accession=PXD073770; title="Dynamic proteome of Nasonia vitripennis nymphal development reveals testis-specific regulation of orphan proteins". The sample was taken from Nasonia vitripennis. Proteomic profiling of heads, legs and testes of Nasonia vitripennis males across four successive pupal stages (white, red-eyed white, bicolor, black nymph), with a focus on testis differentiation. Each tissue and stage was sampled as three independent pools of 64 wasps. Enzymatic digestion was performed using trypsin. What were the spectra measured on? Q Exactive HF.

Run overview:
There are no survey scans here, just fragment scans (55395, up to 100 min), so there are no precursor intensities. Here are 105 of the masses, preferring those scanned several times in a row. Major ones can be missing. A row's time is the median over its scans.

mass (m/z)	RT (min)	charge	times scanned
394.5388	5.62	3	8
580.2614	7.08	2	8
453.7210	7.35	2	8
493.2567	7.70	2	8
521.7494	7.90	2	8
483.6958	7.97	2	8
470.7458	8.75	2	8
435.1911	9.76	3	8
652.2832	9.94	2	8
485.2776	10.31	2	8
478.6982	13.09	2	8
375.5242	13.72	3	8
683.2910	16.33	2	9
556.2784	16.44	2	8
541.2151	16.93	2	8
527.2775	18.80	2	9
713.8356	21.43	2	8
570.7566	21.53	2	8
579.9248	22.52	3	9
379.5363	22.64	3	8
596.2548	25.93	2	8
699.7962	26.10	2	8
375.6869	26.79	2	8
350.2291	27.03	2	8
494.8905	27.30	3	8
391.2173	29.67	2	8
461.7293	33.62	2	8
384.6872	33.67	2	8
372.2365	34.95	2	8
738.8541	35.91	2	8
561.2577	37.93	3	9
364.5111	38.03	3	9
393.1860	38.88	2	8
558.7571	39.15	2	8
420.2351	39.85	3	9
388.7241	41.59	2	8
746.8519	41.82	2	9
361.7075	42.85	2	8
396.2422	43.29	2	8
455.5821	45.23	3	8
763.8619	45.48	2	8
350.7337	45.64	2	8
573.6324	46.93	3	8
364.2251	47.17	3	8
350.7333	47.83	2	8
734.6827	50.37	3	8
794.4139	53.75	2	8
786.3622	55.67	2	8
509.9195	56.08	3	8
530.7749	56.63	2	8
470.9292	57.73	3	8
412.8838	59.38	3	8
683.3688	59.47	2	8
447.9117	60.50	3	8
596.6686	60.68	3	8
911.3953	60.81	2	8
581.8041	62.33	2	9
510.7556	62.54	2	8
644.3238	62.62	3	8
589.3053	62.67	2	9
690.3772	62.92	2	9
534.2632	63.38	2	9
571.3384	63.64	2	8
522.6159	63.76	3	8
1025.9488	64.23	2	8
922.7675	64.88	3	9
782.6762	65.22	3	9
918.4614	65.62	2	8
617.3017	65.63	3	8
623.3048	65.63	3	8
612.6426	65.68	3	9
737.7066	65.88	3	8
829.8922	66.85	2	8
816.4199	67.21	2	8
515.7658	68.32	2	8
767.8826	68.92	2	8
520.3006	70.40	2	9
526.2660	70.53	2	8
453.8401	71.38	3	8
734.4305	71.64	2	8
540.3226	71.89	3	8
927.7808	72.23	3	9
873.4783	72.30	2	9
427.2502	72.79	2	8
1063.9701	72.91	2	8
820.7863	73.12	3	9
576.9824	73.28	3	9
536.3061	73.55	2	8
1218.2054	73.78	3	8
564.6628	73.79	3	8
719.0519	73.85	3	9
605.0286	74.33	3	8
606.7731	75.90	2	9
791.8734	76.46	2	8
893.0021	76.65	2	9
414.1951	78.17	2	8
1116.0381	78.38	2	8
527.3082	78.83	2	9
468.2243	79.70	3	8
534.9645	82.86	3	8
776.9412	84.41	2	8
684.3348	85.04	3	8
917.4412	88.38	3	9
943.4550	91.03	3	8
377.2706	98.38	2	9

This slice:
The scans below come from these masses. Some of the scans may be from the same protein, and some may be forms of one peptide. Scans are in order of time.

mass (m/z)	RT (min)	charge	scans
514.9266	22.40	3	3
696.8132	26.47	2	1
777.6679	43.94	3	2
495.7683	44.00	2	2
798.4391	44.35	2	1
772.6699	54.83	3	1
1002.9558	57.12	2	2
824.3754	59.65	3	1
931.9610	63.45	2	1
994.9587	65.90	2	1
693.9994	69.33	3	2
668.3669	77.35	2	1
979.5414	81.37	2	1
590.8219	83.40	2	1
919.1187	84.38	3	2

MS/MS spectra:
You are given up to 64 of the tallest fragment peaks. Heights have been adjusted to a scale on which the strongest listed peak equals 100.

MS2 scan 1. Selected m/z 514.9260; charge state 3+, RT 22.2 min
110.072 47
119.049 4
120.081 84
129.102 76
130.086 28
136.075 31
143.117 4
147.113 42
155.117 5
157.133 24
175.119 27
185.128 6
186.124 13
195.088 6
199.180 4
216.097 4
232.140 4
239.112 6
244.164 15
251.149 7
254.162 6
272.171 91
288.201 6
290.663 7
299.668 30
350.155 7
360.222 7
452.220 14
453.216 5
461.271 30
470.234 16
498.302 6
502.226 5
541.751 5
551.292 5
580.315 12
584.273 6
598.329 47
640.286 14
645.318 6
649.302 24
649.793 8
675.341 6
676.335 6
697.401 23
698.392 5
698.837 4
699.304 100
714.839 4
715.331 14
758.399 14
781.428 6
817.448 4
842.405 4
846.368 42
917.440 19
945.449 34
First choice: RPSENDFVHTNVK
Confidence in the match: 0.99
Labelled peaks: y1 (147.113), y3 (360.222), y4 (461.271), y5 (598.329), y5++ (299.668), y6 (697.401), y11++ (645.318), b2 (254.162), b4 (470.234), b5 (584.273), b6 (699.304), b6++ (350.155), b7 (846.368), b8 (945.449), b9++ (541.751), b11++ (649.302), b12++ (698.837), y1-H2O (129.102), y1-NH3 (130.086), y5-H2O (580.315), y5-H2O++ (290.663), b4-H2O (452.220), b4-NH3 (453.216), b11-H2O++ (640.286), a8 (917.440), internal TN (216.097), internal HT (239.112), immonium H (110.072), immonium F (120.081)

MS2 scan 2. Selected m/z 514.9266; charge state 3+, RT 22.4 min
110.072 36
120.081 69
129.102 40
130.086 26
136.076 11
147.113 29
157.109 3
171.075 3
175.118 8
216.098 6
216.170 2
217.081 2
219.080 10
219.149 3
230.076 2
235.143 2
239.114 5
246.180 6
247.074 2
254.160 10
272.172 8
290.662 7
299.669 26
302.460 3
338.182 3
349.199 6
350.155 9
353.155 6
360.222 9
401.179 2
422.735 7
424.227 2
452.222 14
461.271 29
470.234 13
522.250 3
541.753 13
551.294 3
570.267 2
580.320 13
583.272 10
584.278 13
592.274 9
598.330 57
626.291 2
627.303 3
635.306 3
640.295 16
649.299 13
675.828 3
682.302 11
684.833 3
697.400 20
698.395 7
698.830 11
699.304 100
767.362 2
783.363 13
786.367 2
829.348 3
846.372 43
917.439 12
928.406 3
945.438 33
The same precursor as scan 1 and at about the same time. Shared peaks include that scan's b11++, b12++, y1, y3, y4, y5, y5++ and y6.
First choice: RPSENDFVHTNVK
Confidence in the match: 0.99
Labelled peaks: y1 (147.113), y2 (246.180), y3 (360.222), y4 (461.271), y5 (598.330), y5++ (299.669), y6 (697.400), y6++ (349.199), y7++ (422.735), b2 (254.160), b4 (470.234), b5 (584.278), b6 (699.304), b6++ (350.155), b7 (846.372), b8 (945.438), b9++ (541.753), b10++ (592.274), b11++ (649.299), b12++ (698.830), y1-H2O (129.102), y1-NH3 (130.086), y5-H2O (580.320), y5-H2O++ (290.662), y12-H2O++ (684.833), b4-H2O (452.222), b7-NH3 (829.348), b8-NH3 (928.406), b10-H2O++ (583.272), b11-H2O++ (640.295), a8 (917.439), internal TN (216.098), internal SE (217.081), internal ND (230.076), internal HT (239.114), internal VHT (338.182), internal HTN (353.155), immonium H (110.072), immonium F (120.081)

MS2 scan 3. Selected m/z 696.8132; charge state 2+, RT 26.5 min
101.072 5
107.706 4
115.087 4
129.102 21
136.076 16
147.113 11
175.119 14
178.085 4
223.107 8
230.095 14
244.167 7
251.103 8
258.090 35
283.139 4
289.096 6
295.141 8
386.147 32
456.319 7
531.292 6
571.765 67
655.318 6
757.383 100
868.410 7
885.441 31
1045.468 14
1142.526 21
First choice: YSPC(cam)QPEVQER
Confidence in the match: 0.99
Labelled peaks: y1 (175.119), y4 (531.292), y6 (757.383), y7 (885.441), y8 (1045.468), y9 (1142.526), y9++ (571.765), b2 (251.103), y7-NH3 (868.410), a2 (223.107), internal PC(cam)-CO (230.095), internal PC(cam) (258.090), internal C(cam)Q (289.096), internal PC(cam)Q (386.147), immonium Q (101.072), immonium Y (136.076)

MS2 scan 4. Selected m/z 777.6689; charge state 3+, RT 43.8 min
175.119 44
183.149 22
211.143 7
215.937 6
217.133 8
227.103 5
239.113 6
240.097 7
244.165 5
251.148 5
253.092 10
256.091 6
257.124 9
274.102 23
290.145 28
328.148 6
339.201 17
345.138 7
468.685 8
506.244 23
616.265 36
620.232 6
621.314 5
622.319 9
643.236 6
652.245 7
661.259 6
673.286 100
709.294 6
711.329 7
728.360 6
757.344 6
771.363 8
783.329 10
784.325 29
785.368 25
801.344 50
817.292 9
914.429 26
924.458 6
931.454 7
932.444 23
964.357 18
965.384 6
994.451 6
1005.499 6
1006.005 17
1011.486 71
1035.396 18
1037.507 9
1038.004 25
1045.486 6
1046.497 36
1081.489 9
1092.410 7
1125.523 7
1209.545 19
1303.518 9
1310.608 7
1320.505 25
First choice: DHVNM(ox)M(ox)GFAGNNPLQGPNDDR
Confidence in the match: 0.99
Labelled peaks: y1 (175.119), y2 (290.145), y5 (616.265), y6 (673.286), y7 (801.344), y8 (914.429), y9 (1011.486), y9++ (506.244), y10 (1125.523), b2 (253.092), b7 (817.292), b8 (964.357), b9 (1035.396), b10 (1092.410), b12 (1320.505), y7-H2O (783.329), y7-NH3 (784.325), y9-NH3 (994.451), b12-NH3++ (652.245), internal PL-CO (183.149), internal PL (211.143), internal PLQ (339.201)

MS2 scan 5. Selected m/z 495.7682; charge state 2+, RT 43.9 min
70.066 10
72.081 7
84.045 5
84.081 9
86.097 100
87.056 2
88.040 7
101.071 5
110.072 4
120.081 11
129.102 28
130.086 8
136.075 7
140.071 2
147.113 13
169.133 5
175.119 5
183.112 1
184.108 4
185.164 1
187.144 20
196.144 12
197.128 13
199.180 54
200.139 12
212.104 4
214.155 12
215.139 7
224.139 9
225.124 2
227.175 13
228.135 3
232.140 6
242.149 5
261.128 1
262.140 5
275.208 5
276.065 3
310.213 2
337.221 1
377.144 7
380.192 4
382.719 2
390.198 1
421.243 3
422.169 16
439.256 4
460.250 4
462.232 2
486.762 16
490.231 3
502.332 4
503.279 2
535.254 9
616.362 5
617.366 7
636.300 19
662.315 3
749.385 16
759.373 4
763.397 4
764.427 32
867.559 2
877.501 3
First choice: QLLTIC(cam)DK
Confidence in the match: 0.99
Labelled peaks: y1 (147.113), y2 (262.140), y3 (422.169), y4 (535.254), y5 (636.300), y6 (749.385), b2 (242.149), y1-H2O (129.102), y1-NH3 (130.086), b2-H2O (224.139), b2-NH3 (225.124), b3-H2O (337.221), b4-NH3 (439.256), a1 (101.071), a2 (214.155), precursor-H2O++ (486.762), internal LT-CO (187.144), internal LT-H2O (197.128), internal LL-CO (199.180), internal LT (215.139), internal LL (227.175), internal C(cam)D (276.065), immonium Q-NH3 (84.045), immonium K-NH3 (84.081), immonium L/I (86.097), immonium D (88.040)

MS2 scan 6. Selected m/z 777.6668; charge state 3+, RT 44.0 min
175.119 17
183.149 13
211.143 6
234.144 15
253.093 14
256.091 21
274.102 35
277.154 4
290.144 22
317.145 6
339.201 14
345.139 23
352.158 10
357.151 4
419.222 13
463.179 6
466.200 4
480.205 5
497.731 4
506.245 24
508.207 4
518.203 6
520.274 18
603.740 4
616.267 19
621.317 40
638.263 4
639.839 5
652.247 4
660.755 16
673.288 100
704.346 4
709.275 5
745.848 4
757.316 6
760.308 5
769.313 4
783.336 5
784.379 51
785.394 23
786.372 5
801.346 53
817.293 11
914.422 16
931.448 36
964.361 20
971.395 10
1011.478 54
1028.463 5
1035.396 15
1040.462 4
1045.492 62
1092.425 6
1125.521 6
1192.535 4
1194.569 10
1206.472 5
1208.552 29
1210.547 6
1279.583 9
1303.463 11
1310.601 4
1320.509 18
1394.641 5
The same precursor as scan 4 and at about the same time. The peaks in common include scan 4's y2, y5, y6, y7, y8, y9, y9++ and y10.
First choice: DHVNM(ox)M(ox)GFAGNNPLQGPNDDR
Confidence in the match: 0.99
Labelled peaks: y1 (175.119), y2 (290.144), y5 (616.267), y6 (673.288), y7 (801.346), y8 (914.422), y9 (1011.478), y9++ (506.245), y10 (1125.521), y15++ (786.372), b2 (253.093), b3 (352.158), b4 (466.200), b7 (817.293), b8 (964.361), b9 (1035.396), b9++ (518.203), b10 (1092.425), b11 (1206.472), b11++ (603.740), b12 (1320.509), b12++ (660.755), b13++ (709.275), y7-H2O (783.336), y9-NH3++ (497.731), y12-NH3 (1279.583), b9-CH4SO (971.395), b12-NH3 (1303.463), b12-NH3++ (652.247), b14-NH3++ (757.316), internal PL-CO (183.149), internal PL (211.143), internal PLQ (339.201), internal AGNN (357.151)

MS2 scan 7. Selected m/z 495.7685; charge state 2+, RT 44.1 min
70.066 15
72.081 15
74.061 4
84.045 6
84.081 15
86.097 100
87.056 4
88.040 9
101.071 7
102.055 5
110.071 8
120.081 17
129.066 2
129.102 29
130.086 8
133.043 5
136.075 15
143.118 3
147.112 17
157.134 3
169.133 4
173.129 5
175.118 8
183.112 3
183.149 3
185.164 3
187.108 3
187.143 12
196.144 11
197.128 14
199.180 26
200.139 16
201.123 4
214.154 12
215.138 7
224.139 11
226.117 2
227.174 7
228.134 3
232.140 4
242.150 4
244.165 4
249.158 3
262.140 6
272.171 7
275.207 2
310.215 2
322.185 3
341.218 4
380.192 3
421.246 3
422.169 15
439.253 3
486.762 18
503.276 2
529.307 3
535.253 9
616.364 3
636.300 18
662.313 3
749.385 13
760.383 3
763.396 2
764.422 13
Same precursor as scan 5 and at about the same time. Shared peaks include that scan's b2, y1, y2, y3, y4, y5 and y6.
First choice: QLLTIC(cam)DK
Confidence in the match: 0.99
Labelled peaks: y1 (147.112), y2 (262.140), y3 (422.169), y4 (535.253), y5 (636.300), y6 (749.385), b2 (242.150), y1-H2O (129.102), y1-NH3 (130.086), b2-H2O (224.139), b4-NH3 (439.253), a1 (101.071), a2 (214.154), precursor-H2O++ (486.762), internal LT-CO (187.143), internal LT-H2O (197.128), internal LL-CO (199.180), internal LT (215.138), internal LL (227.174), immonium T (74.061), immonium Q-NH3 (84.045), immonium K-NH3 (84.081), immonium L/I (86.097), immonium D (88.040), immonium C(cam) (133.043)

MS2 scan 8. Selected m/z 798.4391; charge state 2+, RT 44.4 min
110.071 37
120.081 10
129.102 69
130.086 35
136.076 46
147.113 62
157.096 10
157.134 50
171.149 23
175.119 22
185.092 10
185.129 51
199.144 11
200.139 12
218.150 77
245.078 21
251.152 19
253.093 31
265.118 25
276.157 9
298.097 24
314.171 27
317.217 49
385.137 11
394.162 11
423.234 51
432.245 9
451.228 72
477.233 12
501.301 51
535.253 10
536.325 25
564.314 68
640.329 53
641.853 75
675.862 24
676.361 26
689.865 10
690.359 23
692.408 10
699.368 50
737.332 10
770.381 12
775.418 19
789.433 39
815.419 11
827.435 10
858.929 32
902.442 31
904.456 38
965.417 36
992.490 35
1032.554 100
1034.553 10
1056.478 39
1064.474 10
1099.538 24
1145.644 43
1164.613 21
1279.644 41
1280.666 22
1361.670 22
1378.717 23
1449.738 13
First choice: VVDHIKETLEDVAK
Confidence in the match: 0.99
Labelled peaks: y1 (147.113), y2 (218.150), y3 (317.217), y4 (432.245), y7 (775.418), y8 (904.456), y9 (1032.554), y10 (1145.644), y11++ (641.853), y12++ (699.368), b2 (199.144), b3 (314.171), b4 (451.228), b5 (564.314), b6 (692.408), b11 (1279.644), b11++ (640.329), b12 (1378.717), b12++ (689.865), y1-H2O (129.102), y1-NH3 (130.086), y2-H2O (200.139), y12-H2O++ (690.359), a2 (171.149), a4 (423.234), precursor-H2O++ (789.433), internal ED (245.078), internal HI (251.152), internal DH (253.093), immonium H (110.071)

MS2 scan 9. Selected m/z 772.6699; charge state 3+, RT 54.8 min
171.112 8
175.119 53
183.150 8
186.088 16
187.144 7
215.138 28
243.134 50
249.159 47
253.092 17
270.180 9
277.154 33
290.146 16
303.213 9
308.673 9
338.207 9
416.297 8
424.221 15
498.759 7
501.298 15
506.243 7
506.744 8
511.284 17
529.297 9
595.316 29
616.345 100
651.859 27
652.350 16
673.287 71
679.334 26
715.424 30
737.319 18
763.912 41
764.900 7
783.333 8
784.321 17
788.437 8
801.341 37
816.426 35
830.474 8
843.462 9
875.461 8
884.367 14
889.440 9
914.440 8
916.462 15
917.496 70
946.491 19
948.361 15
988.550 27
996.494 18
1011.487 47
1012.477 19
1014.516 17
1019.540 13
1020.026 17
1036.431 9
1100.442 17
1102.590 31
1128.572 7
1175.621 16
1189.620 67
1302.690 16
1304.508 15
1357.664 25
First choice: DHVNMM(ox)GFAGNNPLQGPNDDR selected as M+1
Confidence in the match: 0.45
Close rivals: DHVNM(ox)MGFAGNNPLQGPNDDR selected as M+1 (0.45)
The peaks do not settle the modification site.
Labelled peaks (first sequence): y1 (175.119), y2 (290.146), y6 (673.287), y7 (801.341), y8 (914.440), y9 (1011.487), y9++ (506.243), b2 (253.092), b8 (948.361), b12 (1304.508), y7-H2O (783.333), y7-NH3 (784.321), b8-CH4SO (884.367), y9++ M+1 (506.744)

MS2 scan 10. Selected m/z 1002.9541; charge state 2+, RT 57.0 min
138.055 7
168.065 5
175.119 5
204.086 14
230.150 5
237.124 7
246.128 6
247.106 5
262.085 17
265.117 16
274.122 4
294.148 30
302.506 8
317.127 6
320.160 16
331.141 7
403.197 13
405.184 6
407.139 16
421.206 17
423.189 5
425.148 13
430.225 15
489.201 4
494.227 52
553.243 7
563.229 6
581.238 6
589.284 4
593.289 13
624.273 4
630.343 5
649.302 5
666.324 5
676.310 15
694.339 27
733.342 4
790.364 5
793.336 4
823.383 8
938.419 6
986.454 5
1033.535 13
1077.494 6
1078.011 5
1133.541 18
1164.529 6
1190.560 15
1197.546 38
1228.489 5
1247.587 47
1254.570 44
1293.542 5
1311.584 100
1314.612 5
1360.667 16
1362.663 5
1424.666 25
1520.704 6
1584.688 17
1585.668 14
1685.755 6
First choice: GVYTC(cam)LGGPNYETVAEM(ox)K
Confidence in the match: 0.99
Labelled peaks: y2 (294.148), y3 (423.189), y4 (494.227), y5 (593.289), y6 (694.339), y7 (823.383), y8 (986.454), y10 (1197.546), y11 (1254.570), y13 (1424.666), y14 (1584.688), y15 (1685.755), b3 (320.160), b4 (421.206), b5 (581.238), y2-CH4SO (230.150), y3-H2O (405.184), y4-CH4SO (430.225), y6-CH4SO (630.343), y10-CH4SO (1133.541), y11-CH4SO (1190.560), y12-CH4SO (1247.587), y13-CH4SO (1360.667), y14-CH4SO (1520.704), b4-H2O (403.197), b5-H2O (563.229), b6-H2O (676.310), b7-H2O (733.342), b8-H2O (790.364), b12-H2O (1293.542), a5 (553.243), internal YT-CO (237.124), internal C(cam)L-CO (246.128), internal YT-H2O (247.106), internal TC(cam) (262.085), internal YT (265.117), internal C(cam)L (274.122), internal C(cam)LG (331.141), internal YTC(cam)-H2O (407.139), internal YTC(cam) (425.148)

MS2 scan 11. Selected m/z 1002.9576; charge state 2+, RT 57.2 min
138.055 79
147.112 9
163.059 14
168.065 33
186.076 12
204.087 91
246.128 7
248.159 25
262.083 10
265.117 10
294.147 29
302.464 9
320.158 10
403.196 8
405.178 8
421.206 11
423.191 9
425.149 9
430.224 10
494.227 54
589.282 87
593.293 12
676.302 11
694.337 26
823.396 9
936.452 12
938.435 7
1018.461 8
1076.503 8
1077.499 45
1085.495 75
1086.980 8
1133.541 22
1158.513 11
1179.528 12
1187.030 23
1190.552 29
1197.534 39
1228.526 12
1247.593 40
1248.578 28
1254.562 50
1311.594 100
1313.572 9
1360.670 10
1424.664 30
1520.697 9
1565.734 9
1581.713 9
Same precursor as scan 10 and at about the same time. Shared peaks include that scan's y2, y3, y4, y5, y6, y10, y11 and y13.
First choice: GVYTC(cam)LGGPNYETVAEM(ox)K
Confidence in the match: 0.99
Labelled peaks: y1 (147.112), y2 (294.147), y3 (423.191), y4 (494.227), y5 (593.293), y6 (694.337), y10 (1197.534), y11 (1254.562), y13 (1424.664), b3 (320.158), b4 (421.206), y3-H2O (405.178), y4-CH4SO (430.224), y10-CH4SO (1133.541), y10-H2O (1179.528), y12-CH4SO (1247.593), y13-CH4SO (1360.670), y14-CH4SO (1520.697), b4-H2O (403.196), b6-H2O (676.302), internal YTC(cam) (425.149)

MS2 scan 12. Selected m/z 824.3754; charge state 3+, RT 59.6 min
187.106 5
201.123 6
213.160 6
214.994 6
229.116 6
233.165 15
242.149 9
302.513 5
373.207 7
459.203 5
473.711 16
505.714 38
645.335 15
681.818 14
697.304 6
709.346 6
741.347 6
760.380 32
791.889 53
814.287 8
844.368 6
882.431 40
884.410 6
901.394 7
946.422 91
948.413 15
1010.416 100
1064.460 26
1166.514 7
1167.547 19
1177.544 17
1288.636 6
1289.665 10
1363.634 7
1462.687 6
First choice: GHAGQM(ox)VFGYLQGVPVMC(cam)M(diox)QGR
Confidence in the match: 0.20
Close rivals: GHAGQM(ox)VFGYLQGVPVM(diox)C(cam)MQGR (0.20); another sequence or form (0.60)
The peaks do not settle the modification site.
Labelled peaks (first sequence): y6 (814.287), y8 (1010.416), y8++ (505.714), y10 (1166.514), b7 (697.304), b8 (844.368), b9 (901.394), b10 (1064.460), b11 (1177.544), b13++ (681.818)

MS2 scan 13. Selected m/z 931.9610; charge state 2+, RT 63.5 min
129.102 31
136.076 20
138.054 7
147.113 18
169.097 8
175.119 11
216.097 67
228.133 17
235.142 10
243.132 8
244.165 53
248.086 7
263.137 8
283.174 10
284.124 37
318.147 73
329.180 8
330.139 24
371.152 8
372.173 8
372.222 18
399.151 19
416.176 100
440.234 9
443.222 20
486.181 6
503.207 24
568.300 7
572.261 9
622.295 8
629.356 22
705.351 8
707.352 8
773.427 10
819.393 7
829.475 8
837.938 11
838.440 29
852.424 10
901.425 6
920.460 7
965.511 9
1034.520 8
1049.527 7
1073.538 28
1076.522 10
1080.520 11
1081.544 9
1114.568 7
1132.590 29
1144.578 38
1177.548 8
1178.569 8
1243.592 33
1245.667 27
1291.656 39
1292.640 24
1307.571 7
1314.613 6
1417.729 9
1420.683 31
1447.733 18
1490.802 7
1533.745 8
First choice: NTNLEFADETVGTNIPK
Confidence in the match: 0.99
Labelled peaks: y1 (147.113), y2 (244.165), y6 (629.356), y8 (829.475), y10 (1073.538), y11 (1144.578), y12 (1291.656), y13 (1420.683), y14 (1533.745), b2 (216.097), b3 (330.139), b4 (443.222), b5 (572.261), y1-H2O (129.102), internal TNL (329.180)

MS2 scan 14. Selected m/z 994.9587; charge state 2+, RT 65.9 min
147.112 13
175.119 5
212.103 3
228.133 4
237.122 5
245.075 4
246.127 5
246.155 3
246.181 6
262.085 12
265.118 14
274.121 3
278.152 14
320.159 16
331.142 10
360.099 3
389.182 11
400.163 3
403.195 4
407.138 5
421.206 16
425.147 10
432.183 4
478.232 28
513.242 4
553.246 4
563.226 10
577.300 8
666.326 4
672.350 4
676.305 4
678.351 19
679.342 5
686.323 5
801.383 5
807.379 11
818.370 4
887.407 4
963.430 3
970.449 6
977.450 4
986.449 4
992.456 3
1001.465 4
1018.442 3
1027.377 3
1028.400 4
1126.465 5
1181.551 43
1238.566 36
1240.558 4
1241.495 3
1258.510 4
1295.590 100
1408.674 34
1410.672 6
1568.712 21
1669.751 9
Compared with scan 10, the neutral mass is about 15.99 Da lighter. Shared peaks include that scan's b3 and b4. Shifted by that mass: that scan's y2 to 278.152, y4 to 478.232, y5 to 577.300, y6 to 678.351, y7 to 807.379.
First choice: GVYTC(cam)LGGPNYETVAEMK
Confidence in the match: 0.99
Labelled peaks: y1 (147.112), y2 (278.152), y4 (478.232), y5 (577.300), y6 (678.351), y7 (807.379), y8 (970.449), y10 (1181.551), y11 (1238.566), y12 (1295.590), y13 (1408.674), y14 (1568.712), y15 (1669.751), b3 (320.159), b4 (421.206), y3-H2O (389.182), b4-H2O (403.195), b5-H2O (563.226), b6-H2O (676.305), b9-H2O (887.407), precursor-NH3++ (986.449), internal PN (212.103), internal LGG (228.133), internal YT-CO (237.122), internal C(cam)L-CO (246.127), internal TC(cam) (262.085), internal YT (265.118), internal C(cam)L (274.121), internal C(cam)LG (331.142), internal YTC(cam)-H2O (407.138), internal YTC(cam) (425.147), internal GPNY (432.183)

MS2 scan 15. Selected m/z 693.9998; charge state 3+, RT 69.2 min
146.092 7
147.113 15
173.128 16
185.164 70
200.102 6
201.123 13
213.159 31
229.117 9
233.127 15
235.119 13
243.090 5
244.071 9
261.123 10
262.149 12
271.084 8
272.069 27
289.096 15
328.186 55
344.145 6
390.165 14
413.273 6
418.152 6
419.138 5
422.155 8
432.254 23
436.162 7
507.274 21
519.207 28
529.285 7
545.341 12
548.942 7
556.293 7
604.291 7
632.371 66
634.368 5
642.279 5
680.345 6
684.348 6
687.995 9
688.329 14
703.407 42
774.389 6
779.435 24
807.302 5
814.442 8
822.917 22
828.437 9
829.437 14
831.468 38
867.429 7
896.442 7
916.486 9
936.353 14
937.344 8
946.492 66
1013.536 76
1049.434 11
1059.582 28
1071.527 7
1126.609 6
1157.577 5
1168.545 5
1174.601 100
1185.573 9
First choice: QC(cam)FPYEEIPHFPTSTVK
Confidence in the match: 0.99
Labelled peaks: y1 (147.113), y7 (779.435), y8 (916.486), y9 (1013.536), y9++ (507.274), y10 (1126.609), y13++ (774.389), y14++ (822.917), y14+++ (548.942), y15++ (896.442), b2 (289.096), b3 (436.162), y12-NH3++ (684.348), b2-H2O (271.084), b2-NH3 (272.069), b3-H2O (418.152), b3-NH3 (419.138), b6-H2O (807.302), b7-H2O (936.353), b7-NH3 (937.344), b8-H2O (1049.434), b10-H2O++ (642.279), precursor-H2O+++ (687.995), precursor-NH3+++ (688.329), internal PYE (390.165), internal YEE (422.155), internal PYEE (519.207)
Another precursor seems to contribute: VIDLDQASLGLSR/2 at m/z 693.88, with b2 (213.159), y2 (262.149), b3 (328.186), y4 (432.254), y5 (545.341), b5 (556.293), y6 (632.371), y7 (703.407), y8 (831.468), y9 (946.492), y10 (1059.582), y11 (1174.601)

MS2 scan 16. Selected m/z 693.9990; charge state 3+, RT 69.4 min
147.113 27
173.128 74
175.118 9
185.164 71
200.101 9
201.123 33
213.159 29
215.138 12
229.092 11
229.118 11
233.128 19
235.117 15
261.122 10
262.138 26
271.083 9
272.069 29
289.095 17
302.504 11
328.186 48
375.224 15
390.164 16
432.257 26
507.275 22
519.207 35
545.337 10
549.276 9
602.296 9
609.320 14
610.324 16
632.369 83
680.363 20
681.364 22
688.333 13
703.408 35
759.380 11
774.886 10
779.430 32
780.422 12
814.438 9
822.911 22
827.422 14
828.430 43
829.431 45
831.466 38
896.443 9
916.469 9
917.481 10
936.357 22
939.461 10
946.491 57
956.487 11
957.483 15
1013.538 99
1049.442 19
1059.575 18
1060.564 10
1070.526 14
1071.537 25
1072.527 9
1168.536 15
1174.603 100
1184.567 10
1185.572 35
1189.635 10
Same precursor as scan 15 and at about the same time. Recurring here: that scan's b2, y1, y7, y9, y9++, y14++ and y15++.
First choice: QC(cam)FPYEEIPHFPTSTVK
Confidence in the match: 0.90
Labelled peaks: y1 (147.113), y6 (632.369), y7 (779.430), y9 (1013.538), y9++ (507.275), y14++ (822.911), y15++ (896.443), b2 (289.095), b2-H2O (271.083), b2-NH3 (272.069), b7-H2O (936.357), b8-H2O (1049.442), precursor-NH3+++ (688.333), internal PYE (390.164), internal PYEE (519.207)
Another precursor seems to contribute: VIDLDQASLGLSR/2 at m/z 693.88, with y1 (175.118), b2 (213.159), b3 (328.186), y4 (432.257), y5 (545.337), y7 (703.408), y8 (831.466), y9 (946.491), y10 (1059.575), y11 (1174.603)

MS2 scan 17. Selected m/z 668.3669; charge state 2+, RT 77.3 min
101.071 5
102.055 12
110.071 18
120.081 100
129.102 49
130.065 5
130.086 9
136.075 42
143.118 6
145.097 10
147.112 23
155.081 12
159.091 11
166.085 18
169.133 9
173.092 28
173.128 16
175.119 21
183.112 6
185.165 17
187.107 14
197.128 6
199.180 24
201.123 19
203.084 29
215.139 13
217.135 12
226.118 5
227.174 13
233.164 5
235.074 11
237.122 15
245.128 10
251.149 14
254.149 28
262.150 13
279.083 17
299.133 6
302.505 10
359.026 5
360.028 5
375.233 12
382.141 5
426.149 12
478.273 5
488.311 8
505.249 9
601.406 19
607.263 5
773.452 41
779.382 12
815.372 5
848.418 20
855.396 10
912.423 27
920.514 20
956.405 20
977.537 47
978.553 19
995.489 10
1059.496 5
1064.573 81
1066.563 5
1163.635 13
First choice: ATVSGFGDLLISR
Confidence in the match: 0.99
Labelled peaks: y1 (175.119), y2 (262.150), y3 (375.233), y4 (488.311), y5 (601.406), y7 (773.452), y8 (920.514), y9 (977.537), y10 (1064.573), y11 (1163.635), b2 (173.092), b9 (848.418), y2-NH3 (245.128), b2-H2O (155.081), b3-H2O (254.149), a2 (145.097), internal TV-CO (173.128), internal TV-H2O (183.112), internal VS (187.107), internal LL-CO (199.180), internal TV (201.123), internal LL (227.174), immonium F (120.081)

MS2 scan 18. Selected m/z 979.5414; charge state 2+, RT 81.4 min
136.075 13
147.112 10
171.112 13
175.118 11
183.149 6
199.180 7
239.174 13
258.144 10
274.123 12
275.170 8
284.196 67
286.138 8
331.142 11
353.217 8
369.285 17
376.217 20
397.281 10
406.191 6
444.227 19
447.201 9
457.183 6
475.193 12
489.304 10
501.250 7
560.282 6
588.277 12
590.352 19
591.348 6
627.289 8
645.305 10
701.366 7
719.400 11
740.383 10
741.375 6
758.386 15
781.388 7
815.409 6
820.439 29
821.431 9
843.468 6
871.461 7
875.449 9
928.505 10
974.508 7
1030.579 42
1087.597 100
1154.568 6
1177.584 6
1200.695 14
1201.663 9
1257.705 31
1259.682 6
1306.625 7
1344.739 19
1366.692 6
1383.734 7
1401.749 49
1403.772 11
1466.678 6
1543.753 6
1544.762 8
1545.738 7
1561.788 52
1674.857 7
First choice: IGIIC(cam)GSGLGPITETLTQK
Confidence in the match: 0.90
Labelled peaks: y1 (147.112), y2 (275.170), y3 (376.217), y4 (489.304), y5 (590.352), y6 (719.400), y7 (820.439), y9 (1030.579), y10 (1087.597), y11 (1200.695), y12 (1257.705), y13 (1344.739), y14 (1401.749), y15 (1561.788), y15++ (781.388), y16 (1674.857), b2 (171.112), b3 (284.196), b4 (397.281), b7 (701.366), b8 (758.386), b9 (871.461), b10 (928.505), y2-NH3 (258.144), y14-H2O (1383.734), y15-H2O (1543.753), y15-NH3 (1544.762), b8-H2O (740.383), a4 (369.285), internal IC(cam) (274.123), internal IC(cam)G (331.142), internal GIIC(cam) (444.227)

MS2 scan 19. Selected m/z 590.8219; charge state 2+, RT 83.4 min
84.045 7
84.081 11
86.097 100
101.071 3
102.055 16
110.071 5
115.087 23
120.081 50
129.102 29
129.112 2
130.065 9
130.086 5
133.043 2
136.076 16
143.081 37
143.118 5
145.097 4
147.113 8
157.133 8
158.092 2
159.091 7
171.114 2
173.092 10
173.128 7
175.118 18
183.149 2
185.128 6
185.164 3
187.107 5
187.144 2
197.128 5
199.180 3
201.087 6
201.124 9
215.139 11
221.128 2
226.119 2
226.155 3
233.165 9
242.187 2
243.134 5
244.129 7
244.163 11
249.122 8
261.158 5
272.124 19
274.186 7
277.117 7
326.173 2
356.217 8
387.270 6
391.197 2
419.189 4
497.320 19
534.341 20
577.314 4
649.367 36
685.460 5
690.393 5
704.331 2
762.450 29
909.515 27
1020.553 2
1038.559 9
First choice: AAEFIDFLVR
Confidence in the match: 0.99
Labelled peaks: y1 (175.118), y2 (274.186), y3 (387.270), y4 (534.341), y5 (649.367), y6 (762.450), y7 (909.515), y8 (1038.559), b2 (143.081), b3 (272.124), b4 (419.189), y1-NH3 (158.092), y8-H2O (1020.553), a2 (115.087), a3 (244.129), a4 (391.197), internal AE-CO (173.092), internal AE (201.087), internal FI-CO (233.165), internal EF-CO (249.122), internal FI (261.158), internal EF (277.117), immonium E-H2O (84.045), immonium L/I (86.097), immonium E (102.055), immonium F (120.081), immonium R (129.112)

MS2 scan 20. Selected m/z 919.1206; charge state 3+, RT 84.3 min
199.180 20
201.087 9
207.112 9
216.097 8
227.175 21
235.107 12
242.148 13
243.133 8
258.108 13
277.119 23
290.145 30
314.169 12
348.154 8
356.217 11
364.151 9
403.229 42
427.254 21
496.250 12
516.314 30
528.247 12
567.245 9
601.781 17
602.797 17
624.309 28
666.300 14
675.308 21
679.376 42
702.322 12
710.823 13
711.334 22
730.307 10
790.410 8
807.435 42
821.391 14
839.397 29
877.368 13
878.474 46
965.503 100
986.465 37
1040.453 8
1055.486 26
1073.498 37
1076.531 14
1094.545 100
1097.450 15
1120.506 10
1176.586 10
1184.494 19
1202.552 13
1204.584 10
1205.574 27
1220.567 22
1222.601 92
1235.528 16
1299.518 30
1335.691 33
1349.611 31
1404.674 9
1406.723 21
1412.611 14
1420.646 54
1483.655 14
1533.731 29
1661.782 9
First choice: HTGTVQSQFSFEALQESAQYLLDR
Confidence in the match: 0.90
Labelled peaks: y2 (290.145), y3 (403.229), y4 (516.314), y5 (679.376), y6 (807.435), y7 (878.474), y8 (965.503), y9 (1094.545), y10 (1222.601), y11 (1335.691), y12 (1406.723), b5 (496.250), b6 (624.309), b7 (711.334), b8 (839.397), b9 (986.465), b10 (1073.498), b11 (1220.567), b12 (1349.611), b12++ (675.308), b13 (1420.646), b13++ (710.823), b14 (1533.731), b15 (1661.782), b20++ (1120.506), y6-NH3 (790.410), y9-H2O (1076.531), y10-H2O (1204.584), y10-NH3 (1205.574), y10-H2O++ (602.797), b8-H2O (821.391), b10-H2O (1055.486), b10-H2O++ (528.247), b11-H2O (1202.552), b11-H2O++ (601.781), b12-H2O++ (666.300), internal LL-CO (199.180), internal EA (201.087), internal FS-CO (207.112), internal QS (216.097), internal LL (227.175), internal FS (235.107), internal LQ (242.148), internal QE (258.108), internal FE (277.119), internal EAL (314.169), internal FEA (348.154), internal SFE (364.151)

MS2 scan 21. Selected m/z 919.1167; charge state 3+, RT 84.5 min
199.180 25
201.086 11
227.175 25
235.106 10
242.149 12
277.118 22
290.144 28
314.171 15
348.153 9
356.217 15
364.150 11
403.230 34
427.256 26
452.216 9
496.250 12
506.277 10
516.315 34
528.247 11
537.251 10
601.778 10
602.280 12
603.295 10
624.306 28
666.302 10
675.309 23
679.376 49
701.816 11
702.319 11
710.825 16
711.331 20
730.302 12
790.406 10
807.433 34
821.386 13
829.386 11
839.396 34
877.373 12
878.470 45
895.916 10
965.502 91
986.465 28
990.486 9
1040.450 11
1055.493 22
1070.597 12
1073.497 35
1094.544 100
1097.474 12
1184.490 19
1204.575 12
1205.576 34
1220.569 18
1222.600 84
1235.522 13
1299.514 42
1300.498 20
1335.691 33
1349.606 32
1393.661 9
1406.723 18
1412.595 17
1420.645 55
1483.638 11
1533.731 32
The same precursor as scan 20 and at about the same time. Shared peaks include that scan's y5, y6, y7, y8, y9, y10, y11 and y12.
First choice: HTGTVQSQFSFEALQESAQYLLDR
Confidence in the match: 0.99
Labelled peaks: y2 (290.144), y3 (403.230), y4 (516.315), y5 (679.376), y6 (807.433), y7 (878.470), y8 (965.502), y9 (1094.544), y10 (1222.600), y11 (1335.691), y12 (1406.723), b5 (496.250), b6 (624.306), b7 (711.331), b8 (839.396), b9 (986.465), b10 (1073.497), b10++ (537.251), b11 (1220.569), b12 (1349.606), b12++ (675.309), b13 (1420.645), b13++ (710.825), b14 (1533.731), b16++ (895.916), y6-NH3 (790.406), y10-NH3 (1205.576), y10-NH3++ (603.295), b8-H2O (821.386), b10-H2O (1055.493), b10-H2O++ (528.247), b11-H2O++ (601.778), b11-NH3++ (602.280), b12-H2O++ (666.302), b13-H2O++ (701.816), b13-NH3++ (702.319), internal EA (201.086), internal FS (235.106), internal LQ (242.149), internal FE (277.118), internal EAL (314.171), internal FEA (348.153), internal SFE (364.150)
Another precursor seems to contribute: ILEAIDSGYFYDTM(ox)GK/2 at m/z 919.93, with b2 (227.175), b3 (356.217), b4 (427.256), y4 (452.216), y6 (730.302), y7 (877.373), y10 (1184.490), y11 (1299.514), y12 (1412.595), y13 (1483.638)

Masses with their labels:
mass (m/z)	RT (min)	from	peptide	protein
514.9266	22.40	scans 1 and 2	RPSENDFVHTNVK	Purine nucleoside phosphorylase (A0A7M7G6W3)
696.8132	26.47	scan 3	YSPC(cam)QPEVQER	Elongation factor G, mitochondrial (A0A7M7G4M5)
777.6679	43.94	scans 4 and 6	DHVNM(ox)M(ox)GFAGNNPLQGPNDDR	Purine nucleoside phosphorylase (A0A7M7G6W3)
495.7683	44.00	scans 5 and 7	QLLTIC(cam)DK	Purine nucleoside phosphorylase (A0A7M7G6W3)
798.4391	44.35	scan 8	VVDHIKETLEDVAK	Purine nucleoside phosphorylase (A0A7M7G6W3)
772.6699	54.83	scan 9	DHVNMM(ox)GFAGNNPLQGPNDDR selected as M+1 (site uncertain)	Purine nucleoside phosphorylase (A0A7M7G6W3)
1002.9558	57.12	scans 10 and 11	GVYTC(cam)LGGPNYETVAEM(ox)K	Purine nucleoside phosphorylase (A0A7M7G6W3)
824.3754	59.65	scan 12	GHAGQM(ox)VFGYLQGVPVMC(cam)M(diox)QGR (only a guess)	Purine nucleoside phosphorylase (A0A7M7G6W3), if the peptide is right
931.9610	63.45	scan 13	NTNLEFADETVGTNIPK	Elongation factor G, mitochondrial (A0A7M7G4M5)
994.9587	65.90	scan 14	GVYTC(cam)LGGPNYETVAEMK	Purine nucleoside phosphorylase (A0A7M7G6W3)
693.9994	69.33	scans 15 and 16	QC(cam)FPYEEIPHFPTSTVK	Purine nucleoside phosphorylase (A0A7M7G6W3)
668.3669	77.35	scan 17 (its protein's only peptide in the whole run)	ATVSGFGDLLISR	Ig-like domain-containing protein (A0A7M7PTB4) (rests on one peptide)
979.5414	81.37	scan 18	IGIIC(cam)GSGLGPITETLTQK	Purine nucleoside phosphorylase (A0A7M7G6W3)
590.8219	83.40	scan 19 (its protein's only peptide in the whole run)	AAEFIDFLVR	phospholipase A1 (A0A7M7IMV7) (rests on one peptide)
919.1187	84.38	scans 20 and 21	HTGTVQSQFSFEALQESAQYLLDR	Purine nucleoside phosphorylase (A0A7M7G6W3)

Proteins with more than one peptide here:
- Scans 1, 2, 4, 5, 6, 7, 8, 9, 10, 11, 14, 15, 16, 18, 20 and 21: 8 peptides of Purine nucleoside phosphorylase (100121298, A0A7M7G6W3). These scans cover residues 16-52, 59-94, 166-186, 201-208, 222-239 and 310-323 of its 323 residues. Scan 12 may belong here too.
- Scans 3 and 13: 2 peptides of Elongation factor G, mitochondrial (100119401, A0A7M7G4M5). These scans cover residues 563-579 and 719-729 of its 748 residues.